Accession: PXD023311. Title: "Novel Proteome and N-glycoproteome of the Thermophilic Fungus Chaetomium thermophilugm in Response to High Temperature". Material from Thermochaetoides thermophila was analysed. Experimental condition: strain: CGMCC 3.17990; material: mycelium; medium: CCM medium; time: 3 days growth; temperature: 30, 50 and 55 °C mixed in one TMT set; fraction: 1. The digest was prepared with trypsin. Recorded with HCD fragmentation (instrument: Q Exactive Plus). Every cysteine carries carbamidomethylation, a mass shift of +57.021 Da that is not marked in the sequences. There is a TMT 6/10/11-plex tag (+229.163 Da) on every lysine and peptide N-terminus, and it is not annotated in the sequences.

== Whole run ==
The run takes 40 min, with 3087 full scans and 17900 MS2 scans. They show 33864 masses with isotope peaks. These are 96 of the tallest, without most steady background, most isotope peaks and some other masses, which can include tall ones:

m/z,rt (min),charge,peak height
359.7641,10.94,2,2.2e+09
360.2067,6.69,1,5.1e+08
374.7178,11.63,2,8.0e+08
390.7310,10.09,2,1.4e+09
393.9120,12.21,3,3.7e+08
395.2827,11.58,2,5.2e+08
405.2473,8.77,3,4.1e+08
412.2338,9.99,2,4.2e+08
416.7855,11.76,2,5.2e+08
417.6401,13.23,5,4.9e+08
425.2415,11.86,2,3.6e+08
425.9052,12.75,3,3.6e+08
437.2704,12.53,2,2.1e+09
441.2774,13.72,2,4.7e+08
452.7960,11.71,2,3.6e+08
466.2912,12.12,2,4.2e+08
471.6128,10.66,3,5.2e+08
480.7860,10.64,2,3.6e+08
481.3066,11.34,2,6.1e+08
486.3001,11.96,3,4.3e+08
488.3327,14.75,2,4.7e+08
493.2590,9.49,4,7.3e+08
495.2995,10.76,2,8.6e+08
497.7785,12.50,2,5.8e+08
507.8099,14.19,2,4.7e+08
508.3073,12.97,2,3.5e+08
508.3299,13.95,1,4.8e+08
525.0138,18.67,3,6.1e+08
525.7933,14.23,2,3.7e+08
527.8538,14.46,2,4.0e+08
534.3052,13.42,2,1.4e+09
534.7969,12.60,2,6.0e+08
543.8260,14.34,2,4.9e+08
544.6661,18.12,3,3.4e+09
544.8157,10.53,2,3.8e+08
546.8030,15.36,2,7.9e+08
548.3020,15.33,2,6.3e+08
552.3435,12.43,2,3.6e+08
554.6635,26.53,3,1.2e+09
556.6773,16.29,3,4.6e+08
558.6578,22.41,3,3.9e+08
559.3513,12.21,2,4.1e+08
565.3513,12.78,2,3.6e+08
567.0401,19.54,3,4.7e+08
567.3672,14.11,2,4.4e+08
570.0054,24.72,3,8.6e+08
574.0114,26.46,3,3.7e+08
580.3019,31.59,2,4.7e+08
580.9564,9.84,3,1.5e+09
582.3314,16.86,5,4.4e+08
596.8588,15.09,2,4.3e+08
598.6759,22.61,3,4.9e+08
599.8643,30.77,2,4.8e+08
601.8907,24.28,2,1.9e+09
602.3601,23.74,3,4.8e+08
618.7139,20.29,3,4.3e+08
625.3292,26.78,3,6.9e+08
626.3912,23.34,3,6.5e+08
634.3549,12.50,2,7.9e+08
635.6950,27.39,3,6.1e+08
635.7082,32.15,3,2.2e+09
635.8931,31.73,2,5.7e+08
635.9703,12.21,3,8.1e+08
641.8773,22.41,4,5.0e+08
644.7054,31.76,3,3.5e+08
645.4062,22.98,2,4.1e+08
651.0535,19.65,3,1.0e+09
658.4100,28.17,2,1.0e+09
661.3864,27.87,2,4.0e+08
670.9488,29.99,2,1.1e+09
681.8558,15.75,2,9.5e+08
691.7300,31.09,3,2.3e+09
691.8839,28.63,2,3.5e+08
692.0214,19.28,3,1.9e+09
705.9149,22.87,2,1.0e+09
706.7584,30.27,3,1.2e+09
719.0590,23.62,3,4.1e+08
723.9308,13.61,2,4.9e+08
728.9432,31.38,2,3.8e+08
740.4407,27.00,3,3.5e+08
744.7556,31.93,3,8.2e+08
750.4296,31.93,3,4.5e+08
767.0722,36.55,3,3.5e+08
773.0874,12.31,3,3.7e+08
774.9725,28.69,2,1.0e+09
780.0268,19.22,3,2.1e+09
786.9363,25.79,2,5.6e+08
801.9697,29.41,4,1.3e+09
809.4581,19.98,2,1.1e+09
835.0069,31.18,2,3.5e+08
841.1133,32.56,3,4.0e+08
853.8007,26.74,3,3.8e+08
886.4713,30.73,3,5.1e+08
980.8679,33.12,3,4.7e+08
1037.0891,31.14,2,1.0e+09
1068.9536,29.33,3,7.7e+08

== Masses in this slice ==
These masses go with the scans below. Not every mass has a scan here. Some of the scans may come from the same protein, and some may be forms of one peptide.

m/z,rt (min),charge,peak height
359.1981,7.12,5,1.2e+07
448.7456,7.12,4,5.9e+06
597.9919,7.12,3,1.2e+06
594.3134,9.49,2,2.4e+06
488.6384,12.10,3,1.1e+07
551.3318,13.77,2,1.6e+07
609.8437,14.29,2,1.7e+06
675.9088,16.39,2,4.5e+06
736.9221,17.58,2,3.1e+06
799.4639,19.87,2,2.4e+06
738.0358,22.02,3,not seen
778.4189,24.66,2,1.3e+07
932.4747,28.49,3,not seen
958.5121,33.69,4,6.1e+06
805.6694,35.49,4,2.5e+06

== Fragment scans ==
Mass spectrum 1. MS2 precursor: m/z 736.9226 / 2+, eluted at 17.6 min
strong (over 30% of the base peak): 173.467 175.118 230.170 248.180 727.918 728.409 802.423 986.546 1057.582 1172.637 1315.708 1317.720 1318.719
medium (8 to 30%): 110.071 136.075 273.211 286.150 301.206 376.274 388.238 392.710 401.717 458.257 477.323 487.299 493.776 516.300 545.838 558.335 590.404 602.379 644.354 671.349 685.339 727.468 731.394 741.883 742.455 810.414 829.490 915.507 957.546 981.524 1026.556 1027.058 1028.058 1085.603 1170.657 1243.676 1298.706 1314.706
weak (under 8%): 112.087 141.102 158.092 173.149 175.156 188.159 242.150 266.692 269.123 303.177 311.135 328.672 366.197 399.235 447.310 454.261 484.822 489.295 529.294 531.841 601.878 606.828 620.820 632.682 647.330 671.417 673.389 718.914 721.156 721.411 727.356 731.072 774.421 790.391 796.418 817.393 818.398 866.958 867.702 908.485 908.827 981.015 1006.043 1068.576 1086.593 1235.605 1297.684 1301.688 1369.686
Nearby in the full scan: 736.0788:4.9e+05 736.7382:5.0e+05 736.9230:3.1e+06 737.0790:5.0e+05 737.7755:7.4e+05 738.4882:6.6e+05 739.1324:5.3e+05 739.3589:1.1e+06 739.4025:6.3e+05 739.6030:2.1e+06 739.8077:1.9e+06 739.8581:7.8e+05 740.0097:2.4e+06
Proposed sequence: ASQQSALAALQR
P(correct): 99%
From: Actin interacting protein 3 C-terminal domain-containing protein (CTHT_0015710, G0S222, Chaetomium thermophilum)
Peak labels:
m/z 112.09: imm. R-17
m/z 158.09: y1-17
m/z 175.12: y1
m/z 230.17: intact tag
m/z 273.21: a1
m/z 286.15: y2-17
m/z 301.21: b1
m/z 303.18: y2
m/z 388.24: b2
m/z 399.24: y3-17
m/z 487.30: y4
m/z 516.30: b3
m/z 558.34: y5
m/z 644.35: b4
m/z 671.42: y6
m/z 727.92: precursor-18^2
m/z 728.41: precursor-17^2
m/z 731.39: b5
m/z 742.46: y7
m/z 802.42: b6
m/z 829.49: y8
m/z 915.51: b7
m/z 957.55: y9
m/z 986.55: b8
m/z 1057.58: b9
m/z 1068.58: y10-17
m/z 1085.60: y10
m/z 1170.66: b10
m/z 1172.64: y11

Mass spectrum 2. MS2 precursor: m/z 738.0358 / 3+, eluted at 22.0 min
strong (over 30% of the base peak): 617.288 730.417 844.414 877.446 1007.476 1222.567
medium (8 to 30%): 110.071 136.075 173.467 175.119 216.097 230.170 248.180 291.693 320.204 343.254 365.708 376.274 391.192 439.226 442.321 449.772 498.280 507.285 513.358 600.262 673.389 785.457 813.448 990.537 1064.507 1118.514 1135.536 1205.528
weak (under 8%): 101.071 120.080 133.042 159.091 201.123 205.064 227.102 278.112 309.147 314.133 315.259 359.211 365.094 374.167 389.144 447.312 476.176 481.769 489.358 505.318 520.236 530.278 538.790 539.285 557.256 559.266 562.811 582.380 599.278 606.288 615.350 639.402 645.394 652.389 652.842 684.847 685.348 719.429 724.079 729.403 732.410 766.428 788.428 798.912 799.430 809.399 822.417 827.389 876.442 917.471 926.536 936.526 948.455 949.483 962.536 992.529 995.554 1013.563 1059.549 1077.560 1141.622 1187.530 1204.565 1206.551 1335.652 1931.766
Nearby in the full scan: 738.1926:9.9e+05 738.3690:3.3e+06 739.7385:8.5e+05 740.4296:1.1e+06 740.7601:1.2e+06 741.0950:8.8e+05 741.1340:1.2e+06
Proposed sequence: IVACGM(+15.99)ISQYNLPESER
P(correct): 99%
From: Dehydrogenase FUB6 (CTHT_0049510, G0SBA4, Chaetomium thermophilum)
Peak labels:
m/z 101.07: imm. Q
m/z 133.04: imm. C(cam)
m/z 136.08: imm. Y
m/z 175.12: y1
m/z 201.12: IS internal
m/z 205.06: GM(+15.99) internal
m/z 216.10: SQ internal
m/z 227.10: PE internal
m/z 230.17: intact tag
m/z 278.11: YN internal
m/z 309.15: y5^2
m/z 314.13: PES internal
m/z 315.26: a1
m/z 343.25: b1
m/z 365.09: CGM(+15.99) internal
m/z 374.17: y3-17
m/z 391.19: y3
m/z 442.32: b2
m/z 513.36: b3
m/z 520.24: y4
m/z 559.27: y9-18^2
m/z 599.28: y5-18
m/z 600.26: y5-17
m/z 617.29: y5
m/z 645.39: a4
m/z 673.39: b4
m/z 730.42: b5
m/z 813.45: b6-64
m/z 827.39: y7-17
m/z 844.41: y7
m/z 877.45: b6
m/z 926.54: b7-64
m/z 962.54: a7
m/z 990.54: b7
m/z 1007.48: y8
m/z 1013.56: b8-64
m/z 1059.55: b8-18
m/z 1077.56: b8
m/z 1118.51: y9-17
m/z 1135.54: y9
m/z 1141.62: b9-64
m/z 1204.57: y10-18
m/z 1222.57: y10
m/z 1335.65: y11

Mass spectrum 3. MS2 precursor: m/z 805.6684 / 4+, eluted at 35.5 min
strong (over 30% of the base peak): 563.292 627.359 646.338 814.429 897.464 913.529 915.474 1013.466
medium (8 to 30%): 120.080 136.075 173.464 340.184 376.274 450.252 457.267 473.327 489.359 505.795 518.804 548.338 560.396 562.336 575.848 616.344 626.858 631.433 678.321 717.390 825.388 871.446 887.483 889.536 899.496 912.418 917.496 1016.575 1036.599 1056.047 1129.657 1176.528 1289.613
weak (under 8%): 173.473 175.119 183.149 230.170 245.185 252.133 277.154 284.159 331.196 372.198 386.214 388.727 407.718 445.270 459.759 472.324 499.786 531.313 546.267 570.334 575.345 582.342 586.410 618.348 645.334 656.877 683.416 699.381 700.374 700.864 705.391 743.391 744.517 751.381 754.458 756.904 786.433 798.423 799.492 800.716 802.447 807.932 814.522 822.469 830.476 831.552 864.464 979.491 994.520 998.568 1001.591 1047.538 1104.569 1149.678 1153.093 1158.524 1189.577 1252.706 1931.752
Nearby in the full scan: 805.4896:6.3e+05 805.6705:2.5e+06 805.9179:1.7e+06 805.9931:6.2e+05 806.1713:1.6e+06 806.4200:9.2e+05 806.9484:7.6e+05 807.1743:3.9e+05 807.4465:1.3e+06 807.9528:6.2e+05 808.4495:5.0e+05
Proposed sequence: GPFDPATPPPPGGLTLSVLYTSFDPYQR
P(correct): 99%
From: Dehydrogenase FUB6 (CTHT_0049510, G0SBA4, Chaetomium thermophilum)
Peak labels:
m/z 120.08: imm. F
m/z 136.08: imm. Y
m/z 175.12: y1
m/z 230.17: intact tag
m/z 252.13: PPG internal
m/z 277.15: LY internal
m/z 531.31: b3
m/z 546.27: y4-17
m/z 563.29: y4
m/z 646.34: b4
m/z 678.32: y5
m/z 743.39: b5
m/z 786.43: a6
m/z 814.43: b6
m/z 825.39: y6
m/z 887.48: a7
m/z 897.46: b7-18
m/z 912.42: y7
m/z 915.47: b7
m/z 994.52: b8-18
m/z 1013.47: y8
m/z 1047.54: y19-17^2
m/z 1056.05: y19^2
m/z 1104.57: y20^2
m/z 1153.09: y21^2
m/z 1158.52: y9-18
m/z 1176.53: y9
m/z 1289.61: y10

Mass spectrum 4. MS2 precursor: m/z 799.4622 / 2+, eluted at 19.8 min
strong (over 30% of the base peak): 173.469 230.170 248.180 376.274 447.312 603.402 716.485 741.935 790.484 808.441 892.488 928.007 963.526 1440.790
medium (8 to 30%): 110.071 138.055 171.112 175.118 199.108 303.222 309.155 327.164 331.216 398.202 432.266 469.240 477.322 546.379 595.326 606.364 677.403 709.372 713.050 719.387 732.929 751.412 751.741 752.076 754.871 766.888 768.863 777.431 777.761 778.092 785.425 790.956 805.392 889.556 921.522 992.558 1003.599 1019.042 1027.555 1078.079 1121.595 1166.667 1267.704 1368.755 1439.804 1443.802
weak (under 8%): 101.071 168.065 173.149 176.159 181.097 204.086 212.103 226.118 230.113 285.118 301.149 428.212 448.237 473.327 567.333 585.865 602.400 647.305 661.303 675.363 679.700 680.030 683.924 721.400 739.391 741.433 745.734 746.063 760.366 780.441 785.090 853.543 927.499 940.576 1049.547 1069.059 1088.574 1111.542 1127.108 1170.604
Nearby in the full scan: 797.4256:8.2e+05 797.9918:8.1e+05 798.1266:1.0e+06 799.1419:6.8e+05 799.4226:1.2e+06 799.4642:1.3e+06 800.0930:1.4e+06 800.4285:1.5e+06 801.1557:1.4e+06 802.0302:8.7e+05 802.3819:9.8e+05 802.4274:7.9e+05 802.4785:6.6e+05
Proposed sequence: TTYNVIAETK
P(correct): 99%
From: Peptide hydrolase (CTHT_0000910, G0RYX4, Chaetomium thermophilum)
Peak labels:
m/z 230.17: intact tag
m/z 303.22: a1
m/z 331.22: b1
m/z 376.27: y1
m/z 432.27: b2
m/z 477.32: y2
m/z 567.33: a3
m/z 595.33: b3
m/z 606.36: y3
m/z 677.40: y4
m/z 709.37: b4
m/z 780.44: a5
m/z 790.48: y5
m/z 790.96: precursor-17^2
m/z 808.44: b5
m/z 889.56: y6
m/z 921.52: b6
m/z 992.56: b7
m/z 1003.60: y7
m/z 1121.60: b8
m/z 1166.67: y8
m/z 1267.70: y9

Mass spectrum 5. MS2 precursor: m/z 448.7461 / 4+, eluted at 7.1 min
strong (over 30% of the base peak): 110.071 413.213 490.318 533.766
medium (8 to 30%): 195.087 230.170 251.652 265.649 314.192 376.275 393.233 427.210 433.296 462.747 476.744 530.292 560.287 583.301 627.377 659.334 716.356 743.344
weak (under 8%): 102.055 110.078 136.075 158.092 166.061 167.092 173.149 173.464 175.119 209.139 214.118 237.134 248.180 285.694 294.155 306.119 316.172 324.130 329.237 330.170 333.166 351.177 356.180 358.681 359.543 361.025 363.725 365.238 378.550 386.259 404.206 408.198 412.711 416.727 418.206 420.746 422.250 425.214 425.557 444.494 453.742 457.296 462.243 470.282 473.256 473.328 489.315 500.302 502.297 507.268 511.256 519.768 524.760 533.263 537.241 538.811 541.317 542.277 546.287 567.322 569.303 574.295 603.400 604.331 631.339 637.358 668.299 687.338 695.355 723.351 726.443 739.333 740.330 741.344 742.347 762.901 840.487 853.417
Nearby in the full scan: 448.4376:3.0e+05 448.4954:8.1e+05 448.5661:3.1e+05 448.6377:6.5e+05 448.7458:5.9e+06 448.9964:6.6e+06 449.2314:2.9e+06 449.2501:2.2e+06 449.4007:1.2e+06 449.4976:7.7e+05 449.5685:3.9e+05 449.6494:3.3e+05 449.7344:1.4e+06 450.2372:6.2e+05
Proposed sequence: YHEGHVNVHGGK
P(correct): 99%
From: ribonuclease Z (CTHT_0022280, G0S423, Chaetomium thermophilum)
Peak labels:
m/z 102.06: imm. E
m/z 110.07: imm. H
m/z 136.08: imm. Y
m/z 167.09: GH-28 internal
m/z 195.09: GH internal
m/z 209.14: HV-28 internal
m/z 214.12: VN internal
m/z 230.17: intact tag
m/z 237.13: HV internal
m/z 265.65: b2^2
m/z 294.16: GHV internal
m/z 306.12: HEG-18 internal
m/z 314.19: y4^2
m/z 324.13: HEG internal
m/z 330.17: b3^2
m/z 351.18: HVN internal
m/z 356.18: b7^3
m/z 358.68: b4^2
m/z 359.54: y8^3
m/z 363.73: y5^2
m/z 365.24: a1
m/z 376.28: y1
m/z 378.55: y9^3
m/z 393.23: b1
m/z 408.20: GHVN internal
m/z 418.21: b5-18^2
m/z 420.75: y6^2
m/z 427.21: b5^2
m/z 433.30: y2
m/z 444.49: precursor-17^4
m/z 470.28: y7^2
m/z 476.74: b6^2
m/z 490.32: y3
m/z 502.30: a2
m/z 524.76: b7-18^2
m/z 530.29: b2
m/z 533.77: b7^2
m/z 538.81: y8^2
m/z 567.32: y9^2
m/z 574.30: b8-18^2
m/z 583.30: b8^2
m/z 627.38: y4
m/z 631.34: a3
m/z 659.33: b3
m/z 716.36: b4
m/z 726.44: y5
m/z 840.49: y6
m/z 853.42: b5

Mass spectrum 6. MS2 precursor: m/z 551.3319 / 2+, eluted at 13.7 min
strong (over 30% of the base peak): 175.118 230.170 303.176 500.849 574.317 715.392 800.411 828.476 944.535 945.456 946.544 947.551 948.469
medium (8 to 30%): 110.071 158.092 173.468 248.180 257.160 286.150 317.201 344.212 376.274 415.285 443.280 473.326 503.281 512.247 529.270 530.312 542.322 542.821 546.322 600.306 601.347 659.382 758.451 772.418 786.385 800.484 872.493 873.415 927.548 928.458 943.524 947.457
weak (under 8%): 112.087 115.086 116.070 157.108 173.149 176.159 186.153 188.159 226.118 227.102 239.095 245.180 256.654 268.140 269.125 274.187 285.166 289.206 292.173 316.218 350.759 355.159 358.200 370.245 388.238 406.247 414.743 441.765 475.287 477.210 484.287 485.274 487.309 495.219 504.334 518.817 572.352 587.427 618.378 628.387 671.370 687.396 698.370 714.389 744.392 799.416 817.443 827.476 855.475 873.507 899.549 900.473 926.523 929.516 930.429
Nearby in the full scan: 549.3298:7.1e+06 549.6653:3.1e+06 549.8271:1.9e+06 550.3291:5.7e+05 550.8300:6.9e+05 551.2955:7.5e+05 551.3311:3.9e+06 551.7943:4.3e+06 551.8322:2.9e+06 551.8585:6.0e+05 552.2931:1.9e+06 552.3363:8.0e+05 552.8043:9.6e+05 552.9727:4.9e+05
Proposed sequence: NVSANLVR
P(correct): 99%
From: ribonuclease Z (CTHT_0022280, G0S423, Chaetomium thermophilum)
Peak labels:
m/z 112.09: imm. R-17
m/z 157.11: y1-18
m/z 158.09: y1-17
m/z 175.12: y1
m/z 230.17: intact tag
m/z 257.16: y2-17
m/z 274.19: y2
m/z 316.22: a1
m/z 344.21: b1
m/z 370.25: y3-17
m/z 415.29: a2
m/z 443.28: b2
m/z 484.29: y4-17
m/z 530.31: b3
m/z 542.32: precursor-18^2
m/z 542.82: precursor-17^2
m/z 572.35: y5
m/z 601.35: b4
m/z 659.38: y6
m/z 687.40: a5
m/z 698.37: b5-17
m/z 715.39: b5
m/z 758.45: y7
m/z 800.48: a6
m/z 828.48: b6
m/z 899.55: a7
m/z 927.55: b7
Probably mixed in: SWAPEQR [z=2] - y2 303.18, b2 503.28, y4 529.27, b3 574.32, y5 600.31, b4 671.37, y6 786.39, b5 800.41

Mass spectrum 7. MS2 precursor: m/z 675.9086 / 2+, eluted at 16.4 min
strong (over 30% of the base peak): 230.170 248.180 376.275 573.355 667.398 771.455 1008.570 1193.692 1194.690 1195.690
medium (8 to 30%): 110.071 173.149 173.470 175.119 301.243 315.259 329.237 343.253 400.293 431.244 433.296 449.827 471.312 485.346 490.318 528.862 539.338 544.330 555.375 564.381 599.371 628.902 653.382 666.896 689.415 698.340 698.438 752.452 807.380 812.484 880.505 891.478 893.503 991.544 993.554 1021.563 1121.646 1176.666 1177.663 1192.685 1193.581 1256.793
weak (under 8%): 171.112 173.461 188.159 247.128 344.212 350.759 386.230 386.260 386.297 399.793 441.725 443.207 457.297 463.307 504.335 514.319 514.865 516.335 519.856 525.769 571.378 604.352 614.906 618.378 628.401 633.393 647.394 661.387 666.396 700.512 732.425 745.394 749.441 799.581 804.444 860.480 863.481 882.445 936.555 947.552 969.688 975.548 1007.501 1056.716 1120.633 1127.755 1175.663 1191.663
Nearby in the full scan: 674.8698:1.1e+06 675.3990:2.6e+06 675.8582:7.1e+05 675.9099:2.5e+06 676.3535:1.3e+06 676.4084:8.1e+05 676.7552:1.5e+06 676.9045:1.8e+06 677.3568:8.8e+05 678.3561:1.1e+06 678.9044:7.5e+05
Proposed sequence: IQQVNYK
P(correct): 99%
From: MOZ protein represents a chromatin-associated acetyltransferase (CTHT_0027070, G0S6W1, Chaetomium thermophilum)
Peak labels:
m/z 230.17: intact tag
m/z 315.26: a1
m/z 343.25: b1
m/z 376.28: y1
m/z 471.31: b2
m/z 539.34: y2
m/z 571.38: a3
m/z 599.37: b3
m/z 653.38: y3
m/z 667.40: precursor-17^2
m/z 698.44: b4
m/z 752.45: y4
m/z 812.48: b5
m/z 863.48: y5-17
m/z 880.51: y5
m/z 947.55: a6
m/z 975.55: b6
m/z 991.54: y6-17
m/z 1008.57: y6

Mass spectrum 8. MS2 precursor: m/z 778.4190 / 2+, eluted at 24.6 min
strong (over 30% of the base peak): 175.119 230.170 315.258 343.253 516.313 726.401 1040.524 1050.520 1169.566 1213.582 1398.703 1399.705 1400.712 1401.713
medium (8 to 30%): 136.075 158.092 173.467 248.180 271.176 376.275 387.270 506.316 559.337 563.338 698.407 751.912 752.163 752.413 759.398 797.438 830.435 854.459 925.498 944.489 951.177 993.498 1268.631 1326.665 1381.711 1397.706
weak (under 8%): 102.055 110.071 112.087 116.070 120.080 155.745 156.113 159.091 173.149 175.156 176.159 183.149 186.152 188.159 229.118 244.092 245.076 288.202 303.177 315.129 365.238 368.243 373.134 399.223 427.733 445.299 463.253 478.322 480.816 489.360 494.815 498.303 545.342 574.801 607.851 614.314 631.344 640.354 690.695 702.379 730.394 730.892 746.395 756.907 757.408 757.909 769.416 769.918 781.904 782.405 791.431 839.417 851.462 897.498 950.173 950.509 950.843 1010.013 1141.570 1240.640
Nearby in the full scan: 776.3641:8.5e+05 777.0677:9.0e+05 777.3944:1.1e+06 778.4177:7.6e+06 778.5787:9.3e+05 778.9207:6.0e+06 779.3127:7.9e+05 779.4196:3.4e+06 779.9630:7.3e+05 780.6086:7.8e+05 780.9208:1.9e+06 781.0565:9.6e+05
Proposed sequence: LYGYAGADEVLR
P(correct): 99%
From: ribonuclease Z (CTHT_0022280, G0S423, Chaetomium thermophilum)
Peak labels:
m/z 102.06: imm. E
m/z 112.09: imm. R-17
m/z 136.08: imm. Y
m/z 158.09: y1-17
m/z 175.12: y1
m/z 229.12: EV internal
m/z 230.17: intact tag
m/z 244.09: GAD internal
m/z 245.08: DE internal
m/z 271.18: y2-17
m/z 288.20: y2
m/z 315.13: AGAD internal
m/z 315.26: a1
m/z 343.25: b1
m/z 373.13: GADE internal
m/z 387.27: y3
m/z 478.32: a2
m/z 498.30: y4-18
m/z 506.32: b2
m/z 516.31: y4
m/z 563.34: b3
m/z 614.31: y5-17
m/z 631.34: y5
m/z 698.41: a4
m/z 702.38: y6
m/z 726.40: b4
m/z 759.40: y7
m/z 769.42: precursor-18^2
m/z 769.92: precursor-18^2+i
m/z 797.44: b5
m/z 830.44: y8
m/z 854.46: b6
m/z 897.50: a7
m/z 925.50: b7
m/z 993.50: y9
m/z 1040.52: b8
m/z 1050.52: y10
m/z 1141.57: a9
m/z 1169.57: b9
m/z 1213.58: y11
m/z 1240.64: a10
m/z 1268.63: b10
m/z 1381.71: b11

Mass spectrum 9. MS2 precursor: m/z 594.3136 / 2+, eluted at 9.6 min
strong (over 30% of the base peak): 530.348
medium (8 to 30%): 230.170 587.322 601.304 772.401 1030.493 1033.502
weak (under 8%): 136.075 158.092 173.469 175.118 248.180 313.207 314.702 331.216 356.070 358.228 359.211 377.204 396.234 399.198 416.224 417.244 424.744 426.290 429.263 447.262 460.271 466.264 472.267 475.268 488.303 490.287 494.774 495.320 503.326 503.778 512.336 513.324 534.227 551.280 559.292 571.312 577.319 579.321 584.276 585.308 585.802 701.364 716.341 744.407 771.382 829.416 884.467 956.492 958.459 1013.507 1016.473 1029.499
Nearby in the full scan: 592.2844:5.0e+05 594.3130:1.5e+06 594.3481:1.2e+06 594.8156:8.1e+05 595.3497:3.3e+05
Proposed sequence: ELDNAPSGR
P(correct): 99%
From: PDZ GRASP-type domain-containing protein (CTHT_0067440, G0SGT0, Chaetomium thermophilum)
Peak labels:
m/z 158.09: y1-17
m/z 175.12: y1
m/z 230.17: intact tag
m/z 331.22: a1
m/z 359.21: b1
m/z 399.20: y4-17
m/z 416.22: y4
m/z 584.28: y6-17
m/z 585.31: precursor-18^2
m/z 585.80: precursor-17^2
m/z 587.32: b3
m/z 601.30: y6
m/z 701.36: b4
m/z 744.41: a5
m/z 772.40: b5
m/z 829.42: y8
m/z 956.49: b7
m/z 1013.51: b8

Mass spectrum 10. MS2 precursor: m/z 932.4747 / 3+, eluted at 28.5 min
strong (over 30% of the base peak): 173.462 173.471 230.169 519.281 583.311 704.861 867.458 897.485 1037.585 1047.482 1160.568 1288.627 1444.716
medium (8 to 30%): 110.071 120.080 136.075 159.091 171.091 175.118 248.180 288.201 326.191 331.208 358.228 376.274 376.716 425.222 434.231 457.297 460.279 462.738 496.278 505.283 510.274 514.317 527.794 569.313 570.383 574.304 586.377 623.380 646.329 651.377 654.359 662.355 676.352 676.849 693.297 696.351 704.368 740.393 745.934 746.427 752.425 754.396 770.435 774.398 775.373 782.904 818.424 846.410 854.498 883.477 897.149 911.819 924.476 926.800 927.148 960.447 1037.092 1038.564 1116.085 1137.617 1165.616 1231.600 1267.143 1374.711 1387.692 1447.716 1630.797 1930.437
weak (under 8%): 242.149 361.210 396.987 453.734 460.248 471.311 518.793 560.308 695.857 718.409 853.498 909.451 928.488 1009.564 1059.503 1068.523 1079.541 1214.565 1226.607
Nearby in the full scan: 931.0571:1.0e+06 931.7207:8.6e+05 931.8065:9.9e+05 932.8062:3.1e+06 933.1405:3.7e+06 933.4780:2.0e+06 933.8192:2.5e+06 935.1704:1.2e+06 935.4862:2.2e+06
Proposed sequence: QVGHTN(+0.98)GLQWGVGAISNAEWEGVR
P(correct): 99%
From: Nitrate reductase [NADPH] (CTHT_0018340, G0S2S8, Chaetomium thermophilum)
Peak labels:
m/z 110.07: imm. H
m/z 159.09: imm. W
m/z 175.12: y1
m/z 230.17: intact tag
m/z 242.15: LQ internal
m/z 326.19: b4^2
m/z 331.21: y3
m/z 358.23: b1
m/z 376.72: b5^2
m/z 425.22: b6-18^2
m/z 434.23: b6^2
m/z 453.73: b7-18^2
m/z 457.30: b2
m/z 460.25: y4
m/z 462.74: b7^2
m/z 510.27: b8-18^2
m/z 514.32: b3
m/z 519.28: b8^2
m/z 574.30: b9-18^2
m/z 583.31: b9^2
m/z 623.38: a4
m/z 646.33: y5
m/z 651.38: b4
m/z 676.35: b10^2
m/z 676.85: b10^2+i
m/z 695.86: b11-18^2
m/z 696.35: b11-17^2
m/z 704.86: b11^2
m/z 752.43: b5
m/z 754.40: b12^2
m/z 774.40: b13-17^2
m/z 775.37: y6
m/z 782.90: b13^2
m/z 818.42: b14^2
m/z 846.41: y7
m/z 867.46: b6
m/z 924.48: b7
m/z 926.80: precursor-17^3
m/z 960.45: y8
m/z 1047.48: y9
m/z 1137.62: a9
m/z 1160.57: y10
m/z 1165.62: b9
m/z 1231.60: y11
m/z 1288.63: y12
m/z 1387.69: y13
m/z 1444.72: y14
m/z 1630.80: y15

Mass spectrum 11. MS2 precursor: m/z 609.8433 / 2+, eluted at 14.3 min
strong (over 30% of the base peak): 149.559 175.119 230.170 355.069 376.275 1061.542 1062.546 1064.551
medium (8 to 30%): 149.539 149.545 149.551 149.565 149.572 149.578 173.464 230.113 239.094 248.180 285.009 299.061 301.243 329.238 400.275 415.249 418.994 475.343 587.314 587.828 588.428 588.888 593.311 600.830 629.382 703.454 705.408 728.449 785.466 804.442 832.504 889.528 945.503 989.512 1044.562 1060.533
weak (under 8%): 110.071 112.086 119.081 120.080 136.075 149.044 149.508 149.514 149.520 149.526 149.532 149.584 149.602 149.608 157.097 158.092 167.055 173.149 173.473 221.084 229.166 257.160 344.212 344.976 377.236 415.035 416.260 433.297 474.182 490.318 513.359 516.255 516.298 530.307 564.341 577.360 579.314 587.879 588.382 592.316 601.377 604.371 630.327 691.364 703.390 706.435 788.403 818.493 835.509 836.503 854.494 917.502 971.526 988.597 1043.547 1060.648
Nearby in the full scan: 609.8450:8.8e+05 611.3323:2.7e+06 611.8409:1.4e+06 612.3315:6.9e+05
Proposed sequence: GQTLVGCVR
P(correct): 90%
From: Nonribosomal peptide synthase-like protein (CTHT_0021160, G0S8B6, Chaetomium thermophilum)
Peak labels:
m/z 112.09: imm. R-17
m/z 158.09: y1-17
m/z 175.12: y1
m/z 230.17: intact tag
m/z 257.16: y2-17
m/z 415.25: b2
m/z 516.30: b3
m/z 629.38: b4
m/z 703.39: y6
m/z 728.45: b5
m/z 785.47: b6
m/z 804.44: y7
m/z 917.50: a7
m/z 945.50: b7
m/z 1044.56: b8
Probably mixed in: VAIGASGGK [z=2] - y1 376.28, b2 400.28, y2 433.30, y3 490.32, b3 513.36, y6 705.41, y7 818.49, y8 889.53

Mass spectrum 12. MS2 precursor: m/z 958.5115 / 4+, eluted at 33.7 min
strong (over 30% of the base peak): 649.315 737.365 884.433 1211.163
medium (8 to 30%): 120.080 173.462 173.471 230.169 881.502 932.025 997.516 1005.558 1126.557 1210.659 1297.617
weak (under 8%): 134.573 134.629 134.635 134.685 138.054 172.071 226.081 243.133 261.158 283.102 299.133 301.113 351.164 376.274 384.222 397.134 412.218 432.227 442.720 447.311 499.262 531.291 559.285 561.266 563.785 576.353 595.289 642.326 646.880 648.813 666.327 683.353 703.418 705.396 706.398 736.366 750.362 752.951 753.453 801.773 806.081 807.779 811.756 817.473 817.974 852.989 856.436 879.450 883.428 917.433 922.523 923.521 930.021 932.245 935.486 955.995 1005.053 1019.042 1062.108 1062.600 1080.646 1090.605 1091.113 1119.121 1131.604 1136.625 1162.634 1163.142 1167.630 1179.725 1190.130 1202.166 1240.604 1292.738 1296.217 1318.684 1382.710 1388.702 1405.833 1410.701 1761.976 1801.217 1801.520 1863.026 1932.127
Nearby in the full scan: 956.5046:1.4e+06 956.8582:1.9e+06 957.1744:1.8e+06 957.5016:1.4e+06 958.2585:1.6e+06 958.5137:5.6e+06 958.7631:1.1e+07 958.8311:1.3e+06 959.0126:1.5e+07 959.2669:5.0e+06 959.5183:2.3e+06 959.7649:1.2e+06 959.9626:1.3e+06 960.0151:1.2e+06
Proposed sequence: SDYAAFIENGIPSGGLFTGAEVLKTEEEAK
P(correct): 99%
From: Peptide hydrolase (CTHT_0000910, G0RYX4, Chaetomium thermophilum)
Peak labels:
m/z 120.08: imm. F
m/z 172.07: NG internal
m/z 230.17: intact tag
m/z 243.13: IE internal
m/z 261.16: FI internal
m/z 283.10: ENG-18 internal
m/z 299.13: PSGG internal
m/z 301.11: ENG internal
m/z 376.27: y1
m/z 412.22: PSGGL internal
m/z 432.23: b2
m/z 447.31: y2
m/z 559.29: PSGGLF internal
m/z 576.35: y3
m/z 595.29: b3
m/z 646.88: y7^2
m/z 666.33: b4
m/z 703.42: y8^2
m/z 705.40: y4
m/z 737.37: b5
m/z 752.95: y9^2
m/z 753.45: y9^2+i
m/z 807.78: y19^3
m/z 817.47: y10^2
m/z 817.97: y10^2+i
m/z 852.99: y11^2
m/z 856.44: a6
m/z 881.50: y12^2
m/z 884.43: b6
m/z 932.03: y13^2
m/z 935.49: y6
m/z 997.52: b7
m/z 1005.56: y14^2
m/z 1062.11: y15^2
m/z 1090.61: y16^2
m/z 1091.11: y16^2+i
m/z 1119.12: y17^2
m/z 1126.56: b8
m/z 1162.63: y18^2
m/z 1163.14: y18^2+i
m/z 1202.17: y19-18^2
m/z 1211.16: y19^2
m/z 1240.60: b9
m/z 1292.74: y7
m/z 1296.22: y21^2
m/z 1297.62: b10
m/z 1382.71: a11
m/z 1405.83: y8
m/z 1410.70: b11
m/z 1863.03: y13

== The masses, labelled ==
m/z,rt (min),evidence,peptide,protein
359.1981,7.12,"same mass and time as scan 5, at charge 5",YHEGHVNVHGGK,ribonuclease Z (G0S423)
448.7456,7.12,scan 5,YHEGHVNVHGGK,ribonuclease Z (G0S423)
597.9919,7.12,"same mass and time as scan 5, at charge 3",YHEGHVNVHGGK,ribonuclease Z (G0S423)
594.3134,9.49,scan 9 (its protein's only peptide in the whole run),ELDNAPSGR,PDZ GRASP-type domain-containing protein (G0SGT0) (rests on one peptide)
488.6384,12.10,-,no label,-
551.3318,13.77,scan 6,NVSANLVR,ribonuclease Z (G0S423)
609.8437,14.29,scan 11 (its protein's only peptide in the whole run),GQTLVGCVR,Nonribosomal peptide synthase-like protein (G0S8B6) (rests on one peptide)
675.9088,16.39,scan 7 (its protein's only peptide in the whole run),IQQVNYK,MOZ protein represents a chromatin-associated acetyltransferase (G0S6W1) (rests on one peptide)
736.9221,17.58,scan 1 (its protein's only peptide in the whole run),ASQQSALAALQR,Actin interacting protein 3 C-terminal domain-containing protein (G0S222) (rests on one peptide)
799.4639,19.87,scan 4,TTYNVIAETK,Peptide hydrolase (G0RYX4)
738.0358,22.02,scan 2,IVACGM(+15.99)ISQYNLPESER,Dehydrogenase FUB6 (G0SBA4)
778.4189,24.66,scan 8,LYGYAGADEVLR,ribonuclease Z (G0S423)
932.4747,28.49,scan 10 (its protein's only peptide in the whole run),QVGHTN(+0.98)GLQWGVGAISNAEWEGVR,Nitrate reductase [NADPH] (G0S2S8) (rests on one peptide)
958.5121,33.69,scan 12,SDYAAFIENGIPSGGLFTGAEVLKTEEEAK,Peptide hydrolase (G0RYX4)
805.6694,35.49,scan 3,GPFDPATPPPPGGLTLSVLYTSFDPYQR,Dehydrogenase FUB6 (G0SBA4)

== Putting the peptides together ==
- Scans 2 and 3: 2 peptides of Dehydrogenase FUB6 (CTHT_0049510, G0SBA4, Chaetomium thermophilum). These scans cover residues 31-58 and 259-275 of its 359 residues.
- Scans 4 and 12: 2 peptides of Peptide hydrolase (CTHT_0000910, G0RYX4, Chaetomium thermophilum). These scans cover residues 235-244 and 388-417 of its 509 residues.
- Scans 5, 6 and 8: 3 peptides of ribonuclease Z (CTHT_0022280, G0S423, Chaetomium thermophilum). These scans cover residues 906-917, 1383-1390 and 1412-1423 of its 1682 residues.